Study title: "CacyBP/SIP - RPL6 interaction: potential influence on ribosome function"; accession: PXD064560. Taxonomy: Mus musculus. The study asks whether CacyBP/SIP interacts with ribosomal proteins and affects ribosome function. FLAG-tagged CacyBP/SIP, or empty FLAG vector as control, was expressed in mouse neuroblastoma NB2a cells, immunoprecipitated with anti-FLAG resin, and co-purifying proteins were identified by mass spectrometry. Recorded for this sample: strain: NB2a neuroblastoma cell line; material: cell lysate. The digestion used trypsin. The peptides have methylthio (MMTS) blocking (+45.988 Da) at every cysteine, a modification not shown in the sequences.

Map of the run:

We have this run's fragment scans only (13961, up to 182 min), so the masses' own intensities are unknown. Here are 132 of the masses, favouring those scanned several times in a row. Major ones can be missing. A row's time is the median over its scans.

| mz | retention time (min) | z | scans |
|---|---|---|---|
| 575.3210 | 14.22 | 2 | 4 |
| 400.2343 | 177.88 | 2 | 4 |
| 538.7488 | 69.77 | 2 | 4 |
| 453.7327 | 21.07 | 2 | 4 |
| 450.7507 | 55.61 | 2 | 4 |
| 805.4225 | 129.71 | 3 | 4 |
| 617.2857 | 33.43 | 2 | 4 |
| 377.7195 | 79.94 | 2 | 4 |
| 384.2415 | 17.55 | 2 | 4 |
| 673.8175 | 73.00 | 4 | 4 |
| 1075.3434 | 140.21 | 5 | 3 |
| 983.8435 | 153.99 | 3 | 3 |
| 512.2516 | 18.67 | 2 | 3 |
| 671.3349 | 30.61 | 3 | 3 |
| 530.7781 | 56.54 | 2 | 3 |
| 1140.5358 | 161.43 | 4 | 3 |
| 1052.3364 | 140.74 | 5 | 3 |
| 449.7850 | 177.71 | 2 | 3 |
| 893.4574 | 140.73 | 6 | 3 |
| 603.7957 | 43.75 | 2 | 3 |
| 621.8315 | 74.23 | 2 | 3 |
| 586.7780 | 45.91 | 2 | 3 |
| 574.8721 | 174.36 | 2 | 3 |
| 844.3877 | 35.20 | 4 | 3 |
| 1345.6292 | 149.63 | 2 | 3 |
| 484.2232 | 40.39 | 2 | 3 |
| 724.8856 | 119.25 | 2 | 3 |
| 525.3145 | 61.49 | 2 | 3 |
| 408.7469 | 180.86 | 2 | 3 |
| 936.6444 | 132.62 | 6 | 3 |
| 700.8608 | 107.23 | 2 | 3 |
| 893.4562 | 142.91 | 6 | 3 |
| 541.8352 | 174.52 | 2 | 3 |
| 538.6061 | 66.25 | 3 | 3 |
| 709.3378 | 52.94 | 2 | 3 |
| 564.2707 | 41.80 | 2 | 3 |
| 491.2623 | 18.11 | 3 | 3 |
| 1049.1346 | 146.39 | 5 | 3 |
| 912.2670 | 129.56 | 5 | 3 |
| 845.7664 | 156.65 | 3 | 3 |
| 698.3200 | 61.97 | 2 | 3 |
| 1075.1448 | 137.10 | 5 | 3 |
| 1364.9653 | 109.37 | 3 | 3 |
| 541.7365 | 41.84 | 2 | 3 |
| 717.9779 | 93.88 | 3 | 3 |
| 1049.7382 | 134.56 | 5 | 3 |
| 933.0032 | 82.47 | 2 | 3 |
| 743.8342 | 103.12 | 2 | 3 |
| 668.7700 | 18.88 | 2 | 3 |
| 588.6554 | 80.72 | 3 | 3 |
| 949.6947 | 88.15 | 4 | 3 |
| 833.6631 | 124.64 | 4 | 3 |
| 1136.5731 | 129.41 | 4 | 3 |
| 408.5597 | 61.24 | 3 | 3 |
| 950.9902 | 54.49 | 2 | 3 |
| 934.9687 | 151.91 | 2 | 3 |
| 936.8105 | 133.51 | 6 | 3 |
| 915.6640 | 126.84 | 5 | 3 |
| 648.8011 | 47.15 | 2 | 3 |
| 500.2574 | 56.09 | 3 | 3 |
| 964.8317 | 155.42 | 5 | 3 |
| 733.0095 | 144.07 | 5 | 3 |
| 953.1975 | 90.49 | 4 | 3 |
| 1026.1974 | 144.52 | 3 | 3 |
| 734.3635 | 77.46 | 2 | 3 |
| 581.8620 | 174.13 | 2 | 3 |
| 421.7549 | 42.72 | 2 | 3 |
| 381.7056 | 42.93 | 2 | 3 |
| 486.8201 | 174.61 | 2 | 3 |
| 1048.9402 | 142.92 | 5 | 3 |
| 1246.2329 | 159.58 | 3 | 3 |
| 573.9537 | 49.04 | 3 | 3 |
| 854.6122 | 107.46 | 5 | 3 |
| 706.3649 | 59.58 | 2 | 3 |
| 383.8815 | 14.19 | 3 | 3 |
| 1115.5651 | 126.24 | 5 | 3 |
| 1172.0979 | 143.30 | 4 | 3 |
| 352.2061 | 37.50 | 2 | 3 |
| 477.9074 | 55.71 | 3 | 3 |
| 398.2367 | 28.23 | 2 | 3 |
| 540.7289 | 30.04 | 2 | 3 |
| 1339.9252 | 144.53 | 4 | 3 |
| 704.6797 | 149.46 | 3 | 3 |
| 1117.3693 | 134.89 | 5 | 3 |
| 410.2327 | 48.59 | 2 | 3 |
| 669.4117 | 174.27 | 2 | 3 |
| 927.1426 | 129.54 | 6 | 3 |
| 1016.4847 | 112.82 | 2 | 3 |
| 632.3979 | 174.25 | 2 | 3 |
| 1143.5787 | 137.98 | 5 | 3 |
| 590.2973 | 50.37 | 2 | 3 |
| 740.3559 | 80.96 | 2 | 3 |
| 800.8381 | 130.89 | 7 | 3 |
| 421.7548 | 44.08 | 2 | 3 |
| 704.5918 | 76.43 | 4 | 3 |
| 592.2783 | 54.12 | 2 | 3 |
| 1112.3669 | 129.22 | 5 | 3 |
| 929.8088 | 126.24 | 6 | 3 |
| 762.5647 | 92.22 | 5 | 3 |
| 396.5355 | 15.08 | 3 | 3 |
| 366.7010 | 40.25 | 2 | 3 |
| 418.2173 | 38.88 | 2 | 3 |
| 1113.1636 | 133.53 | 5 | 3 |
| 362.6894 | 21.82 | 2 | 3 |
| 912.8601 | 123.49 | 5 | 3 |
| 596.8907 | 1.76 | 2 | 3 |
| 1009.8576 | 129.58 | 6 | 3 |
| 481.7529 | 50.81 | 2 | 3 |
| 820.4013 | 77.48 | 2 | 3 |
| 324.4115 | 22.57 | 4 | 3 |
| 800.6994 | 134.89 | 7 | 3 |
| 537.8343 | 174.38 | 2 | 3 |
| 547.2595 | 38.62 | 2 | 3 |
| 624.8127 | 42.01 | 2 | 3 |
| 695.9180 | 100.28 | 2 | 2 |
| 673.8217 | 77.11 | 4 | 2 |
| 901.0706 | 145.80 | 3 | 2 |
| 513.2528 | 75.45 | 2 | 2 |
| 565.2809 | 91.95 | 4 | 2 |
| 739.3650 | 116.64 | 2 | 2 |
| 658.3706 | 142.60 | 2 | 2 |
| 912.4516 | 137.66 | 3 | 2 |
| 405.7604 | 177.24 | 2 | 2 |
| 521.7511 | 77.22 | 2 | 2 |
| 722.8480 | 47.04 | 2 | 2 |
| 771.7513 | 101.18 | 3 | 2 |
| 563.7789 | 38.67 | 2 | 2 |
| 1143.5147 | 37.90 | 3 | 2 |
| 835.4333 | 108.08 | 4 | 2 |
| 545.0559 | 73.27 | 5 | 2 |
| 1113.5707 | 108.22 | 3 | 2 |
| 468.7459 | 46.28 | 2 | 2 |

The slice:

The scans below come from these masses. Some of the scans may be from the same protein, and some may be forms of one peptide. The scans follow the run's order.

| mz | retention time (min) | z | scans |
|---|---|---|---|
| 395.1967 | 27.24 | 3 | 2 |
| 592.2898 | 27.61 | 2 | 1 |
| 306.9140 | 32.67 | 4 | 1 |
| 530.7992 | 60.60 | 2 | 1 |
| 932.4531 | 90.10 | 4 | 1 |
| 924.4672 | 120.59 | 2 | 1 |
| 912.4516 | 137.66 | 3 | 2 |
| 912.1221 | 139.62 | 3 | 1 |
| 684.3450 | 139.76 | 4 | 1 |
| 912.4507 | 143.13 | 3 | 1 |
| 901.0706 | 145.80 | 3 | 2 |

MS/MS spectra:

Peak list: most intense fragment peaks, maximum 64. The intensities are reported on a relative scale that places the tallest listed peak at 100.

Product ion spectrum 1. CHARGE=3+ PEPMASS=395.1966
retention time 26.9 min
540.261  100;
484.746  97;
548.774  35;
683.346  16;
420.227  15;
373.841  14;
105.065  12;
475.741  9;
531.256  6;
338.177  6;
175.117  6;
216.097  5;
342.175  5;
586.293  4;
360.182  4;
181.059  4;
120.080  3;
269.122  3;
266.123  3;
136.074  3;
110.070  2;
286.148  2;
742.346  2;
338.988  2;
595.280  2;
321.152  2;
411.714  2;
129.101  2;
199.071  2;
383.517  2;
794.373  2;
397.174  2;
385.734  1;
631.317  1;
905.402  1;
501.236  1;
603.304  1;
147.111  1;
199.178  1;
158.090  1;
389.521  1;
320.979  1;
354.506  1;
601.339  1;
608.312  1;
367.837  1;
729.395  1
Identified fragments: 120.080 -> immonium F, 136.074 -> immonium Y, 158.090 -> y1-NH3+, 175.117 -> y1+, 199.071 -> b2-NH3+, 216.097 -> b2+, 286.148 -> internal ER, 321.152 -> y2-NH3+, 338.177 -> y2+, 342.175 -> y5++, 389.521 -> precursor-NH3+++, 411.714 -> y6-NH3++, 420.227 -> y6++, 475.741 -> y7-H2O++, 484.746 -> y7++, 501.236 -> b4+, 540.261 -> y8-NH3++, 548.774 -> y8++, 586.293 -> y4+, 683.346 -> y5+
Assignment: SQERPTFYR
Probability correct: 99%

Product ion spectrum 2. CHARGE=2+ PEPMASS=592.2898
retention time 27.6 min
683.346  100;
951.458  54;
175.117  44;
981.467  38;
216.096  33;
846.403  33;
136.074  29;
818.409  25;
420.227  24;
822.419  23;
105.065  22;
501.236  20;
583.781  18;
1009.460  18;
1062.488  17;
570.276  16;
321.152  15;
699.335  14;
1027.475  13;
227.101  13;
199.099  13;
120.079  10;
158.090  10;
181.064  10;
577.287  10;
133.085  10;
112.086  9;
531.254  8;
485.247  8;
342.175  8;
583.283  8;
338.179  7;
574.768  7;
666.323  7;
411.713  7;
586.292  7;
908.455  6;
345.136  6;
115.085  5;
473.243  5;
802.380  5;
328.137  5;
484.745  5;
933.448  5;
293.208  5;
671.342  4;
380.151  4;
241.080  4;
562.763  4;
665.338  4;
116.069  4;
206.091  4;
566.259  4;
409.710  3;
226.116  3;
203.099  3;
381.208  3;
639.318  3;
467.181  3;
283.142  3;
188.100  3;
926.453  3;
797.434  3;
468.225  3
The same neutral mass as scan 1, in a different charge state. Shared peaks include scan 1's b4+, y1+, y2+, y4+, y5+, y5++, y6++ and y7++.
Identified fragments: 112.086 -> immonium R-NH3, 120.079 -> immonium F, 136.074 -> immonium Y, 158.090 -> y1-NH3+, 175.117 -> y1+, 188.100 -> a2+, 216.096 -> b2+, 321.152 -> y2-NH3+, 338.179 -> y2+, 342.175 -> y5++, 345.136 -> b3+, 411.713 -> y6-NH3++, 420.227 -> y6++, 468.225 -> y3-NH3+, 473.243 -> a4+, 484.745 -> y7++, 485.247 -> y3+, 501.236 -> b4+, 583.283 -> precursor-H2O++, 583.781 -> precursor-NH3++, 586.292 -> y4+, 665.338 -> y5-H2O+, 666.323 -> y5-NH3+, 671.342 -> a6+, 683.346 -> y5+, 699.335 -> b6+, 818.409 -> a7+, 822.419 -> y6-NH3+, 846.403 -> b7+, 951.458 -> y7-NH3+, 981.467 -> a8+, 1009.460 -> b8+
Assignment: SQERPTFYR
Probability correct: 99%

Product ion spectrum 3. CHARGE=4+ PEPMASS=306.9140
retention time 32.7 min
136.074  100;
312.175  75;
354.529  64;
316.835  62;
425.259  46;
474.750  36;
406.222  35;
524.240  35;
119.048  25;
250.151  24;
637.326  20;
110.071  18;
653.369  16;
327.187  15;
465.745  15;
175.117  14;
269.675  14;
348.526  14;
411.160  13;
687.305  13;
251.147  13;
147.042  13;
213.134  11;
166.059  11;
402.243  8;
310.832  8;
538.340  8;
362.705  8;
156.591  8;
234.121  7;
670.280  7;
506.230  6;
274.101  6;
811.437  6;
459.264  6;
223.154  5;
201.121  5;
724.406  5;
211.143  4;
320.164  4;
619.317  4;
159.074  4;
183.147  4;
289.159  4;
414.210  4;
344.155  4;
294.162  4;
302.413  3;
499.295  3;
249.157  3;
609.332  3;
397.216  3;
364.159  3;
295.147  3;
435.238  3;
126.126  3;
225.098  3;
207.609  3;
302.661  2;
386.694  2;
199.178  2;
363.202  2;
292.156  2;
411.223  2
Identified fragments: 110.071 -> immonium H, 136.074 -> immonium Y, 156.591 -> y2++, 159.074 -> internal SA, 175.117 -> y1+, 207.609 -> b3++, 213.134 -> y3++, 223.154 -> internal IH-CO, 225.098 -> internal HS, 249.157 -> a2+, 251.147 -> internal IH, 269.675 -> y4++, 274.101 -> internal SAD, 294.162 -> y2-H2O+, 295.147 -> y2-NH3+, 302.413 -> precursor-H2O++++, 302.661 -> precursor-NH3++++, 312.175 -> y2+, 316.835 -> y8+++, 327.187 -> y5++, 344.155 -> b6++, 354.529 -> y9+++, 362.705 -> y6++, 397.216 -> y7-H2O++, 406.222 -> y7++, 411.160 -> internal HSAD, 414.210 -> b3+, 425.259 -> y3+, 465.745 -> y8-H2O++, 474.750 -> y8++, 538.340 -> y4+, 653.369 -> y5+, 687.305 -> b6+, 724.406 -> y6+, 811.437 -> y7+
Assignment: YIHSADIIHR
Probability correct: 99%

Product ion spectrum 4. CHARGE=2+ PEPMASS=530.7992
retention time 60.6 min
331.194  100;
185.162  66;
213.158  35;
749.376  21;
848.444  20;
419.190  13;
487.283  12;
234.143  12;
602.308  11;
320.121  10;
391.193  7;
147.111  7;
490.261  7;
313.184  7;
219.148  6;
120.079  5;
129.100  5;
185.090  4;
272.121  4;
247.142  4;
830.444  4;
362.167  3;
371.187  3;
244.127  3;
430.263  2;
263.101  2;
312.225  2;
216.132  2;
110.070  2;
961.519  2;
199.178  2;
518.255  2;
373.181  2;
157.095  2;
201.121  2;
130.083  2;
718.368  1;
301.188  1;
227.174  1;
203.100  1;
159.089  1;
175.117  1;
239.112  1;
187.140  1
Identified fragments: 120.079 -> immonium F, 129.100 -> y1-H2O+, 130.083 -> y1-NH3+, 147.111 -> y1+, 157.095 -> internal GV, 185.090 -> internal PS, 185.162 -> a2+, 213.158 -> b2+, 216.132 -> y2-H2O+, 219.148 -> internal VF-CO, 234.143 -> y2+, 247.142 -> internal VF, 263.101 -> internal FD, 272.121 -> internal DGV, 312.225 -> b3+, 313.184 -> y3-H2O+, 320.121 -> internal FDG, 331.194 -> y3+, 362.167 -> internal VFD, 419.190 -> internal VFDG, 430.263 -> y4+, 487.283 -> y5+, 602.308 -> y6+, 749.376 -> y7+, 848.444 -> y8+, 961.519 -> y9+
Assignment: VIVFDGVPSK
Probability correct: 99%

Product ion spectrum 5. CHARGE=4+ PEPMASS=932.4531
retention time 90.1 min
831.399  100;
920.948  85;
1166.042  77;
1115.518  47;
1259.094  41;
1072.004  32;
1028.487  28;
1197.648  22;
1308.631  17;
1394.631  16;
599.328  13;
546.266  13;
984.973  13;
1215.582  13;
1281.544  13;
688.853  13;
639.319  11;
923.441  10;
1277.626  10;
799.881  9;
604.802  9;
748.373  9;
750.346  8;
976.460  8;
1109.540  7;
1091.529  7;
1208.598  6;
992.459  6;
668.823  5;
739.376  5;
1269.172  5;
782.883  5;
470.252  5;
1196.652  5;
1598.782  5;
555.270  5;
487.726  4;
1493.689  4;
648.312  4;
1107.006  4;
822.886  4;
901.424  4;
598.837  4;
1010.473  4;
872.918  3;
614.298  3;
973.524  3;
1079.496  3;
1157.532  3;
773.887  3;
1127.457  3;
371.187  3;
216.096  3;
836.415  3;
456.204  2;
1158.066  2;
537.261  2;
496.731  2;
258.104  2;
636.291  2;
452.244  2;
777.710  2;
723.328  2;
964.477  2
Identified fragments: 216.096 -> b2+, 456.204 -> b5-NH3+, 614.298 -> y17+++, 636.291 -> b6+, 688.853 -> y13-H2O++, 723.328 -> b7+, 777.710 -> y22+++, 822.886 -> y15++, 836.415 -> b8+, 920.948 -> y17++, 923.441 -> b9+, 973.524 -> y9+, 976.460 -> y18-NH3++, 984.973 -> y18++, 992.459 -> b10-H2O+, 1010.473 -> b10+, 1028.487 -> y19++, 1072.004 -> y20++, 1091.529 -> b11-H2O+, 1107.006 -> y21-NH3++, 1109.540 -> b11+, 1115.518 -> y21++, 1157.532 -> y22-NH3++, 1166.042 -> y22++, 1208.598 -> b12+, 1215.582 -> y23++, 1259.094 -> y24++, 1277.626 -> b13-H2O+, 1308.631 -> y25++
Assignment: QSSGLYSLSSVVSVTSSSQPVTCNVAHPATNTKVDK picked at isotope +2
Probability correct: 90%

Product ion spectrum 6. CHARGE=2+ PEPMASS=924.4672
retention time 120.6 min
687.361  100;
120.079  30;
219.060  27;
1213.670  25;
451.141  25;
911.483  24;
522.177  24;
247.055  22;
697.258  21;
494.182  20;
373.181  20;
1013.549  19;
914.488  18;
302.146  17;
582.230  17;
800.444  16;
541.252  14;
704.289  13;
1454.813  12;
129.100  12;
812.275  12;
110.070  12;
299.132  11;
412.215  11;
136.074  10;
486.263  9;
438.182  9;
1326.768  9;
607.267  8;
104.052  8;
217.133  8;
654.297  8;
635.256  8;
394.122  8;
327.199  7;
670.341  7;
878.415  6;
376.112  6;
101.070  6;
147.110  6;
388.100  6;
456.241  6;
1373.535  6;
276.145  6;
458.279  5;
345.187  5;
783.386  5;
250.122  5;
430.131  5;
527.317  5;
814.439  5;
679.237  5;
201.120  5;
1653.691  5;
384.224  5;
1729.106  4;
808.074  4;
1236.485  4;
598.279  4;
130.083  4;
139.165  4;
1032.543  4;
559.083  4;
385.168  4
Identified fragments: 120.079 -> immonium F, 129.100 -> y1-H2O+, 130.083 -> y1-NH3+, 147.110 -> y1+, 201.120 -> internal LS, 219.060 -> a2+, 247.055 -> b2+, 299.132 -> internal PSN, 302.146 -> internal PFG, 327.199 -> internal IVN, 373.181 -> internal PFGA, 376.112 -> b3-H2O+, 394.122 -> b3+, 412.215 -> internal NLPS, 451.141 -> b4+, 486.263 -> internal PFGAL, 494.182 -> a5+, 522.177 -> b5+, 607.267 -> a6+, 635.256 -> b6+, 670.341 -> y6-NH3+, 687.361 -> y6+, 704.289 -> b7-H2O+, 800.444 -> y7+, 914.488 -> y8+, 1013.549 -> y9+, 1213.670 -> y11+, 1326.768 -> y12+, 1454.813 -> y14+
Assignment: CPFGALSIVNLPSNLEK
Probability correct: 99%

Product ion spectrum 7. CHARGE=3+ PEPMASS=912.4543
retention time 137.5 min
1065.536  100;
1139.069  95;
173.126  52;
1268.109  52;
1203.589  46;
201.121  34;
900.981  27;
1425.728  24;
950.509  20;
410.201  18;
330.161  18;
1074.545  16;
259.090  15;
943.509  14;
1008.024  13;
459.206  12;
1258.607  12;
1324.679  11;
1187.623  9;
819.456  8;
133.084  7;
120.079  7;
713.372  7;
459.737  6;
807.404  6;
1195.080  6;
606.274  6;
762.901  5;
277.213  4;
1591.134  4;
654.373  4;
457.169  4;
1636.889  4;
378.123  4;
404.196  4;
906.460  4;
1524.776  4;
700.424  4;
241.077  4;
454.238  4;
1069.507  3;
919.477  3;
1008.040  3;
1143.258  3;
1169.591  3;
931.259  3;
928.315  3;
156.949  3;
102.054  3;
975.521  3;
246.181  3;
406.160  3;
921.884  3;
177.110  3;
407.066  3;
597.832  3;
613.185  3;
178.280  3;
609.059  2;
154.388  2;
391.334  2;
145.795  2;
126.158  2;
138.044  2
Identified fragments: 102.054 -> immonium E, 120.079 -> immonium F, 173.126 -> a2+, 201.121 -> b2+, 241.077 -> internal EE-H2O, 246.181 -> y2+, 259.090 -> internal EE, 330.161 -> b3+, 378.123 -> internal FN(deam)D, 459.206 -> b4+, 606.274 -> b5+, 700.424 -> y6+, 713.372 -> y13++, 762.901 -> y14++, 819.456 -> y15++, 900.981 -> y16++, 906.460 -> precursor-H2O+++, 943.509 -> y9+, 950.509 -> y17++, 1008.040 -> y18++, 1065.536 -> y19++, 1074.545 -> y10+, 1139.069 -> y20++, 1187.623 -> y11+, 1195.080 -> y21-NH3++, 1203.589 -> y21++, 1268.109 -> y22++, 1324.679 -> y12+, 1425.728 -> y13+, 1524.776 -> y14+
Assignment: SLEEFN(deam)DVYLVTHLMGADLNNIVK
Probability correct: 99%

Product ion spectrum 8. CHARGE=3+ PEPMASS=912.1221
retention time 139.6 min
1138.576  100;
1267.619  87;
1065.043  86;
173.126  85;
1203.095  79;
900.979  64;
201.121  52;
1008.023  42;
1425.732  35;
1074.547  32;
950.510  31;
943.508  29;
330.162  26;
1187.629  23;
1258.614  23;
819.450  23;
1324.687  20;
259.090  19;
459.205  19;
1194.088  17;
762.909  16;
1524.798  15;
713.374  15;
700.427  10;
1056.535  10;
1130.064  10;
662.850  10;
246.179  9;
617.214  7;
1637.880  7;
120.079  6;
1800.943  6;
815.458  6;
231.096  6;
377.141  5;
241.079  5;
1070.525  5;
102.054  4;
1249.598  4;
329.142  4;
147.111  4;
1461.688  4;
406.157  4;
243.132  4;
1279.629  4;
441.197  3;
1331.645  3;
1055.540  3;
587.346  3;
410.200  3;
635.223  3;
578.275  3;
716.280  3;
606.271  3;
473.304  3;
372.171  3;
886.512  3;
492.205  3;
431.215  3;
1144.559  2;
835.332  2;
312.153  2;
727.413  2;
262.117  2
Against scan 7, this peptide measures about 1.00 Da lighter. Recurring here: scan 7's y13+, y13++, y14+, y14++, y15++, y16++, y17++ and y18++. Moved by the same mass, divided by the ion's charge: that scan's y19++ to 1065.043, y20++ to 1138.576, y21++ to 1203.095, y22++ to 1267.619.
Identified fragments: 102.054 -> immonium E, 120.079 -> immonium F, 147.111 -> y1+, 173.126 -> a2+, 201.121 -> b2+, 231.096 -> internal EE-CO, 241.079 -> internal EE-H2O, 243.132 -> internal LE, 246.179 -> y2+, 259.090 -> internal EE, 262.117 -> internal FN, 312.153 -> b3-H2O+, 329.142 -> internal NDV, 330.162 -> b3+, 372.171 -> internal LEE, 377.141 -> internal FND, 406.157 -> internal EEF, 441.197 -> b4-H2O+, 459.205 -> b4+, 473.304 -> y4+, 492.205 -> internal NDVY, 578.275 -> a5+, 587.346 -> y5+, 606.271 -> b5+, 662.850 -> y12++, 700.427 -> y6+, 713.374 -> y13++, 762.909 -> y14++, 815.458 -> y7+, 819.450 -> y15++, 835.332 -> b7+, 900.979 -> y16++, 943.508 -> y9+, 950.510 -> y17++, 1008.023 -> y18++, 1056.535 -> y10-H2O+, 1065.043 -> y19++, 1074.547 -> y10+, 1130.064 -> y20-NH3++, 1138.576 -> y20++, 1187.629 -> y11+, 1194.088 -> y21-H2O++, 1203.095 -> y21++, 1258.614 -> y22-H2O++, 1267.619 -> y22++, 1324.687 -> y12+, 1425.732 -> y13+, 1524.798 -> y14+, 1637.880 -> y15+, 1800.943 -> y16+
Assignment: SLEEFNDVYLVTHLMGADLNNIVK
Probability correct: 99%

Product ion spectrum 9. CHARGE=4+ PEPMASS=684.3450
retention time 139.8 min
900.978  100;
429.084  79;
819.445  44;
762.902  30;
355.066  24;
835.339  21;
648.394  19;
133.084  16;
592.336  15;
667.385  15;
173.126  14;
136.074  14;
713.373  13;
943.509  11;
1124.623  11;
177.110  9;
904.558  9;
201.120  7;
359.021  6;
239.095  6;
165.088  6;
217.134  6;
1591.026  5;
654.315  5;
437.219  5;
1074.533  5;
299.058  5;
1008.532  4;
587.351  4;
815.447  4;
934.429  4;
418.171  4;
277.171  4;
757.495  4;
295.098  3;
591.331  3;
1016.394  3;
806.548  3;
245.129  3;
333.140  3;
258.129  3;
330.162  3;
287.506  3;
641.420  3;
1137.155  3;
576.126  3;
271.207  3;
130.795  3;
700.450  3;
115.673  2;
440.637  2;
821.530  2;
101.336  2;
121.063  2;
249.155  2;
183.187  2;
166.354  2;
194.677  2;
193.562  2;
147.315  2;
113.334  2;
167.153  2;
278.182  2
Same neutral mass as scan 8, at another charge and at about the same time. Shared peaks include that scan's b7+, y5+, y7+, y9+, y13++, y14++, y15++ and y16++.
Identified fragments: 136.074 -> immonium Y, 173.126 -> a2+, 201.120 -> b2+, 217.134 -> internal LM-CO, 245.129 -> internal LM, 330.162 -> b3+, 587.351 -> y5+, 713.373 -> y13++, 762.902 -> y14++, 815.447 -> y7+, 819.445 -> y15++, 835.339 -> b7+, 900.978 -> y16++, 943.509 -> y9+, 1074.533 -> b19++
Assignment: SLEEFNDVYLVTHLMGADLNNIVK
Probability correct: 90%

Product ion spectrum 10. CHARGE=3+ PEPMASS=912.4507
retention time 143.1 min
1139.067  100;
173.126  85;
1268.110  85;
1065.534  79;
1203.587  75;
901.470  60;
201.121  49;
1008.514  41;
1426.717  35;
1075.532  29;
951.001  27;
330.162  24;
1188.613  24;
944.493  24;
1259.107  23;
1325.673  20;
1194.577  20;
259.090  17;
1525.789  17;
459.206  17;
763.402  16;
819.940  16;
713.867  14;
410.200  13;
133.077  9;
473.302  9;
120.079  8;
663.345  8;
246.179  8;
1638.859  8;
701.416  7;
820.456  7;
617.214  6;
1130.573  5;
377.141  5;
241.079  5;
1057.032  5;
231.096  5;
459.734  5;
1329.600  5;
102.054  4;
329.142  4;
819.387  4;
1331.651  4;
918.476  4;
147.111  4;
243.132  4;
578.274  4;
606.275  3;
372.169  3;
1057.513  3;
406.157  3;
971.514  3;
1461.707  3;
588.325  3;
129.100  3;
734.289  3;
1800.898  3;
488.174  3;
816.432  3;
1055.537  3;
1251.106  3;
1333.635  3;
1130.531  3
The same precursor as scan 7, but 6 min later. A modification may sit on another residue here, which would move the fragments between the two sites. Recurring here: scan 7's b3+, b4+, b5+, y2+, y19++, y20++, y21++ and y22++.
Identified fragments: 102.054 -> immonium E, 120.079 -> immonium F, 129.100 -> y1-H2O+, 147.111 -> y1+, 173.126 -> a2+, 201.121 -> b2+, 231.096 -> internal EE-CO, 241.079 -> internal EE-H2O, 243.132 -> internal LE, 246.179 -> y2+, 259.090 -> internal EE, 329.142 -> internal NDV, 330.162 -> b3+, 377.141 -> internal FND, 406.157 -> internal EEF, 459.206 -> b4+, 473.302 -> y4+, 578.274 -> a5+, 588.325 -> y5+, 606.275 -> b5+, 663.345 -> y12++, 701.416 -> y6+, 713.867 -> y13++, 763.402 -> y14++, 816.432 -> y7+, 819.940 -> y15++, 901.470 -> y16++, 944.493 -> y9+, 951.001 -> y17++, 1008.514 -> y18++, 1057.032 -> y19-NH3++, 1057.513 -> y10-H2O+, 1065.534 -> y19++, 1075.532 -> y10+, 1139.067 -> y20++, 1188.613 -> y11+, 1194.577 -> y21-H2O++, 1203.587 -> y21++, 1259.107 -> y22-H2O++, 1268.110 -> y22++, 1325.673 -> y12+, 1426.717 -> y13+, 1525.789 -> y14+, 1638.859 -> y15+
Assignment: SLEEFNDVYLVTHLMGADLN(deam)NIVK
Probability correct: 95%

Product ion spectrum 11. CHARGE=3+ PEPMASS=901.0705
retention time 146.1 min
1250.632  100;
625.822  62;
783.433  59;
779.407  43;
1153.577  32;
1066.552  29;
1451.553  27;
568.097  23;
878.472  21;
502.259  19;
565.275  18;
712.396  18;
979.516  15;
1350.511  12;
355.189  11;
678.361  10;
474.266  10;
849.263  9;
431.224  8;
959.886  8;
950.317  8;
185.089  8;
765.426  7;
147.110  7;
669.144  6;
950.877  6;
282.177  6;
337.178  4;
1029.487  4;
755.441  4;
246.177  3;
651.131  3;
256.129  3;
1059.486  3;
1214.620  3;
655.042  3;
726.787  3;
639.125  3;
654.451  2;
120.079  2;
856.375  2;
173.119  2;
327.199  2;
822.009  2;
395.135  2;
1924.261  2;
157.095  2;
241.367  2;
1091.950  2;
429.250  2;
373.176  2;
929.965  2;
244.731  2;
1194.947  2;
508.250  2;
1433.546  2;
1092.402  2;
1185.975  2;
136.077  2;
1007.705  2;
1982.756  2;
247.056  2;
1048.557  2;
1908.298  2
Identified fragments: 120.079 -> immonium F, 147.110 -> y1+, 157.095 -> internal PS-CO, 185.089 -> internal PS, 246.177 -> y2+, 247.056 -> internal PC, 256.129 -> b3+, 282.177 -> internal PLA, 327.199 -> a4+, 337.178 -> b4-H2O+, 355.189 -> b4+, 431.224 -> y8-NH3++, 474.266 -> a5+, 502.259 -> b5+, 508.250 -> y4+, 565.275 -> y5+, 568.097 -> internal PCCGD, 625.822 -> y12++, 669.144 -> internal PCCGDT, 678.361 -> y6+, 712.396 -> b7+, 765.426 -> b8-H2O+, 779.407 -> y7+, 783.433 -> b8+, 878.472 -> y8+, 950.877 -> y18-H2O++, 959.886 -> y18++, 979.516 -> y9+, 1029.487 -> b10+, 1048.557 -> y10-H2O+, 1066.552 -> y10+, 1091.950 -> y21-NH3++, 1153.577 -> y11+, 1250.632 -> y12+, 1350.511 -> b13+, 1433.546 -> b14-H2O+, 1451.553 -> b14+
Assignment: APSVFPLAPCCGDTPSSTVTLGCLVK
Probability correct: 99%

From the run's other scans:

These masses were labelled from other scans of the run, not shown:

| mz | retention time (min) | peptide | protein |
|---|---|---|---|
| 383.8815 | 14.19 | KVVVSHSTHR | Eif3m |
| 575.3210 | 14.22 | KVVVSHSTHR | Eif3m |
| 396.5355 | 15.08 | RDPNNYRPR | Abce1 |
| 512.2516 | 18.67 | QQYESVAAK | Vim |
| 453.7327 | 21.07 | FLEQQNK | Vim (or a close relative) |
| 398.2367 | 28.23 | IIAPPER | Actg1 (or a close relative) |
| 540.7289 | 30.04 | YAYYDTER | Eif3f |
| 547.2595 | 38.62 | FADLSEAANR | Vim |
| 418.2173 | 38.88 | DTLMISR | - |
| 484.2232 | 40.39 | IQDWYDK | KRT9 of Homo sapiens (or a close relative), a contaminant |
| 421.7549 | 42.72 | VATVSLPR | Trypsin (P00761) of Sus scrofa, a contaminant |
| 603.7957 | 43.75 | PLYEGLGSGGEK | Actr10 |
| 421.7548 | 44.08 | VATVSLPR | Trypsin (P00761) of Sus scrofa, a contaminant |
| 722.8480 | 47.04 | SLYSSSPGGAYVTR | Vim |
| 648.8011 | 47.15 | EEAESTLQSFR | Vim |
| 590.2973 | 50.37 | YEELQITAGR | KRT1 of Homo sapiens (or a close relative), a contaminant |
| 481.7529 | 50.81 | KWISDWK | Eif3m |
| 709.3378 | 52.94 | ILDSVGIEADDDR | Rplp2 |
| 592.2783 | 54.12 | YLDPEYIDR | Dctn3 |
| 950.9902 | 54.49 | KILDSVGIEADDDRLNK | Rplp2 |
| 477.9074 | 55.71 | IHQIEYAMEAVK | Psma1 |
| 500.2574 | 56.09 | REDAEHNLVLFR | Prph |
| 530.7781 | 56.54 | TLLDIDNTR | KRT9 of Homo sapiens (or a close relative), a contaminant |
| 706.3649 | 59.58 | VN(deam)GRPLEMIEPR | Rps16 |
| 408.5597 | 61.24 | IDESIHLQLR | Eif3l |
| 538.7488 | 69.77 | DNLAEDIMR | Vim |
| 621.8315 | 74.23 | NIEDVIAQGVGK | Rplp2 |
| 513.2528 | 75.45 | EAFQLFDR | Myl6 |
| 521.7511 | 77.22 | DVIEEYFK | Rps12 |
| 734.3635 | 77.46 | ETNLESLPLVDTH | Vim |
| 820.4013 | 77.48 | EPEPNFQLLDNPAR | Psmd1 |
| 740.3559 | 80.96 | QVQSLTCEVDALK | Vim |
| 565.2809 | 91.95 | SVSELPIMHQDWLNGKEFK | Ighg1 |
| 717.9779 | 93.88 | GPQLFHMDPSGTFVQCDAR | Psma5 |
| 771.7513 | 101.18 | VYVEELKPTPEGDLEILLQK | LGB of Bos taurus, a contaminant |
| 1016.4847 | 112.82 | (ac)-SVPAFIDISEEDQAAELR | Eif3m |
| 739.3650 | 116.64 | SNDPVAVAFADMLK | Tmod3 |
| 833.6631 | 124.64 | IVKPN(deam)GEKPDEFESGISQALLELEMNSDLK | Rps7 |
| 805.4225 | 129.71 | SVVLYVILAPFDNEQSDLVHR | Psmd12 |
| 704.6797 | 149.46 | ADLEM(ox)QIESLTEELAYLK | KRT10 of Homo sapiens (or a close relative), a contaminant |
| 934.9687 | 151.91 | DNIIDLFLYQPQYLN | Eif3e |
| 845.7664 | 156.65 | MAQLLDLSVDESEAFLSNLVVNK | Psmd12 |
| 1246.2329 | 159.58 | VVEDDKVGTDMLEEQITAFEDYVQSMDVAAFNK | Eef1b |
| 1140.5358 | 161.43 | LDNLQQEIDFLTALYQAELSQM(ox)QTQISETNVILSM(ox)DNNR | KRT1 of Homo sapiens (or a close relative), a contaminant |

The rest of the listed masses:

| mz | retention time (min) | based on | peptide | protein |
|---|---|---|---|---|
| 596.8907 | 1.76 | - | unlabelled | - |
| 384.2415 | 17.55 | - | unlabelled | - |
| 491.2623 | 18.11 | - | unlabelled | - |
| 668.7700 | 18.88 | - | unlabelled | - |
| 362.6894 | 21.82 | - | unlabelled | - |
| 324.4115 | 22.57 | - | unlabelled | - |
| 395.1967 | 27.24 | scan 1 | SQERPTFYR | Mapk14 |
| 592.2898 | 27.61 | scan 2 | SQERPTFYR | Mapk14 |
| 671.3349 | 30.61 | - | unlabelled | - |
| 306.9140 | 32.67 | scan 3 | YIHSADIIHR | Mapk14 |
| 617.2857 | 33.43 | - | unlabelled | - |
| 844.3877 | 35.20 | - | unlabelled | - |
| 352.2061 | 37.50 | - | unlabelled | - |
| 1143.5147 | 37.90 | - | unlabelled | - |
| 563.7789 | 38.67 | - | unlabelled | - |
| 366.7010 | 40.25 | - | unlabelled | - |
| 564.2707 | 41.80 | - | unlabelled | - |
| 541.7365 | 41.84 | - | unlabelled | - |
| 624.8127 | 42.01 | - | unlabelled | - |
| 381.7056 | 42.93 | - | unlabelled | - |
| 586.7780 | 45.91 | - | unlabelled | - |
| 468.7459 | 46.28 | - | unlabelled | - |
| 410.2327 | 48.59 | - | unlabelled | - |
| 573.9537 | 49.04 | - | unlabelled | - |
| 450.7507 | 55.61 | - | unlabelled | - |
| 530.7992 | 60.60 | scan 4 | VIVFDGVPSK | Abce1 |
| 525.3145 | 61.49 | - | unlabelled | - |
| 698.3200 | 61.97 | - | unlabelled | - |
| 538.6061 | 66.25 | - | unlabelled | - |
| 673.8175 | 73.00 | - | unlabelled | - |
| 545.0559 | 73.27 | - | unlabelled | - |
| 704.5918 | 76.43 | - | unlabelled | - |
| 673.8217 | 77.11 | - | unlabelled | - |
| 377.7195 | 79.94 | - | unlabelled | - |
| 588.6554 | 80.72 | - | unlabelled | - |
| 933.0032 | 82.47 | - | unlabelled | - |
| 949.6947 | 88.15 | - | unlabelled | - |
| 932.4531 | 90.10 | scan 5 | QSSGLYSLSSVVSVTSSSQPVTCNVAHPATNTKVDK picked at isotope +2 | - |
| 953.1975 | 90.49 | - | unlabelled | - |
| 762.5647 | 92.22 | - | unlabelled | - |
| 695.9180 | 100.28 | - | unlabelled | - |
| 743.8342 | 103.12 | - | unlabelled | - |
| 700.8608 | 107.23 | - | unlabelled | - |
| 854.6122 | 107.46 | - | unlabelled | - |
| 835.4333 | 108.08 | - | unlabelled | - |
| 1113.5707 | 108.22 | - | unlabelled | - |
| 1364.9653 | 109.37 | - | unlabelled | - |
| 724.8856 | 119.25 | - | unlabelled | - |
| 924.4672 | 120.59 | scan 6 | CPFGALSIVNLPSNLEK | Abce1 |
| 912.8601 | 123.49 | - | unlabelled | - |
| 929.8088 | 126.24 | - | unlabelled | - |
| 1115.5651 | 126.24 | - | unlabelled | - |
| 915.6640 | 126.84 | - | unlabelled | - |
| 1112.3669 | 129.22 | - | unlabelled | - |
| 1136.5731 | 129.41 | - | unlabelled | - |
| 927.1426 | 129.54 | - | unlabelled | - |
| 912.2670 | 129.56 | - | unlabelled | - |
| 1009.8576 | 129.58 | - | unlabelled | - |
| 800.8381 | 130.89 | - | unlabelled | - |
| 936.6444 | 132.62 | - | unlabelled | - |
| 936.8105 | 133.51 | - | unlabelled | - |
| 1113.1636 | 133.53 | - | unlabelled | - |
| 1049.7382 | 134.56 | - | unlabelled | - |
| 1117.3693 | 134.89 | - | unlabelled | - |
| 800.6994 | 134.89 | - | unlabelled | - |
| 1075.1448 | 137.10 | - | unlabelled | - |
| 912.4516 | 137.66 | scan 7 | SLEEFN(deam)DVYLVTHLMGADLNNIVK | Mapk14 |
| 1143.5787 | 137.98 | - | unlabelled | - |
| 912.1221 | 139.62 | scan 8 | SLEEFNDVYLVTHLMGADLNNIVK | Mapk14 |
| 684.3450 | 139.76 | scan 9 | SLEEFNDVYLVTHLMGADLNNIVK | Mapk14 |
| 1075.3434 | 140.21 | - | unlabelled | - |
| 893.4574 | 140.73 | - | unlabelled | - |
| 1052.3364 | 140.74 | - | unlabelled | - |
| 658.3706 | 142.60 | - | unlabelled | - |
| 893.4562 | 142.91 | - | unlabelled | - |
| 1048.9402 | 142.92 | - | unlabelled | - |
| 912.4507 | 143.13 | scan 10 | SLEEFNDVYLVTHLMGADLN(deam)NIVK | Mapk14 |
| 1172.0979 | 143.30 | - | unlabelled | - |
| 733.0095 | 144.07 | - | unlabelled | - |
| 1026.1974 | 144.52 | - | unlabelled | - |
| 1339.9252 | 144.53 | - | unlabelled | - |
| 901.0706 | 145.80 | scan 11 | APSVFPLAPCCGDTPSSTVTLGCLVK | - |
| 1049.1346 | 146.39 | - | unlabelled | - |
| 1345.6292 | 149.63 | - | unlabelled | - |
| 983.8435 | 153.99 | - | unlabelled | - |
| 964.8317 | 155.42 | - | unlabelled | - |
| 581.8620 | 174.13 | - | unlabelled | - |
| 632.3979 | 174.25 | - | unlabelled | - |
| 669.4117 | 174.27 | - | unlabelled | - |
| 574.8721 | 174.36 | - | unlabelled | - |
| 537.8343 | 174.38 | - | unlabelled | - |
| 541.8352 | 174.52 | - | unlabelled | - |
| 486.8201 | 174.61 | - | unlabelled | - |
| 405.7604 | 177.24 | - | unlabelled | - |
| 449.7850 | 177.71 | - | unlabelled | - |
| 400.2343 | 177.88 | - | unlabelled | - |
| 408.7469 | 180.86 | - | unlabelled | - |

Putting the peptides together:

- Scans 1, 2, 3, 7, 8, 9 and 10: 3 peptides of Mitogen-activated protein kinase 14 (Mapk14, P47811). These scans cover residues 2-10, 95-118 and 140-149 of its 360 residues.
- Scans 4 and 6: 2 peptides of ATP-binding cassette sub-family E member 1 (Abce1, P61222). These scans cover residues 65-81 and 532-541 of its 599 residues.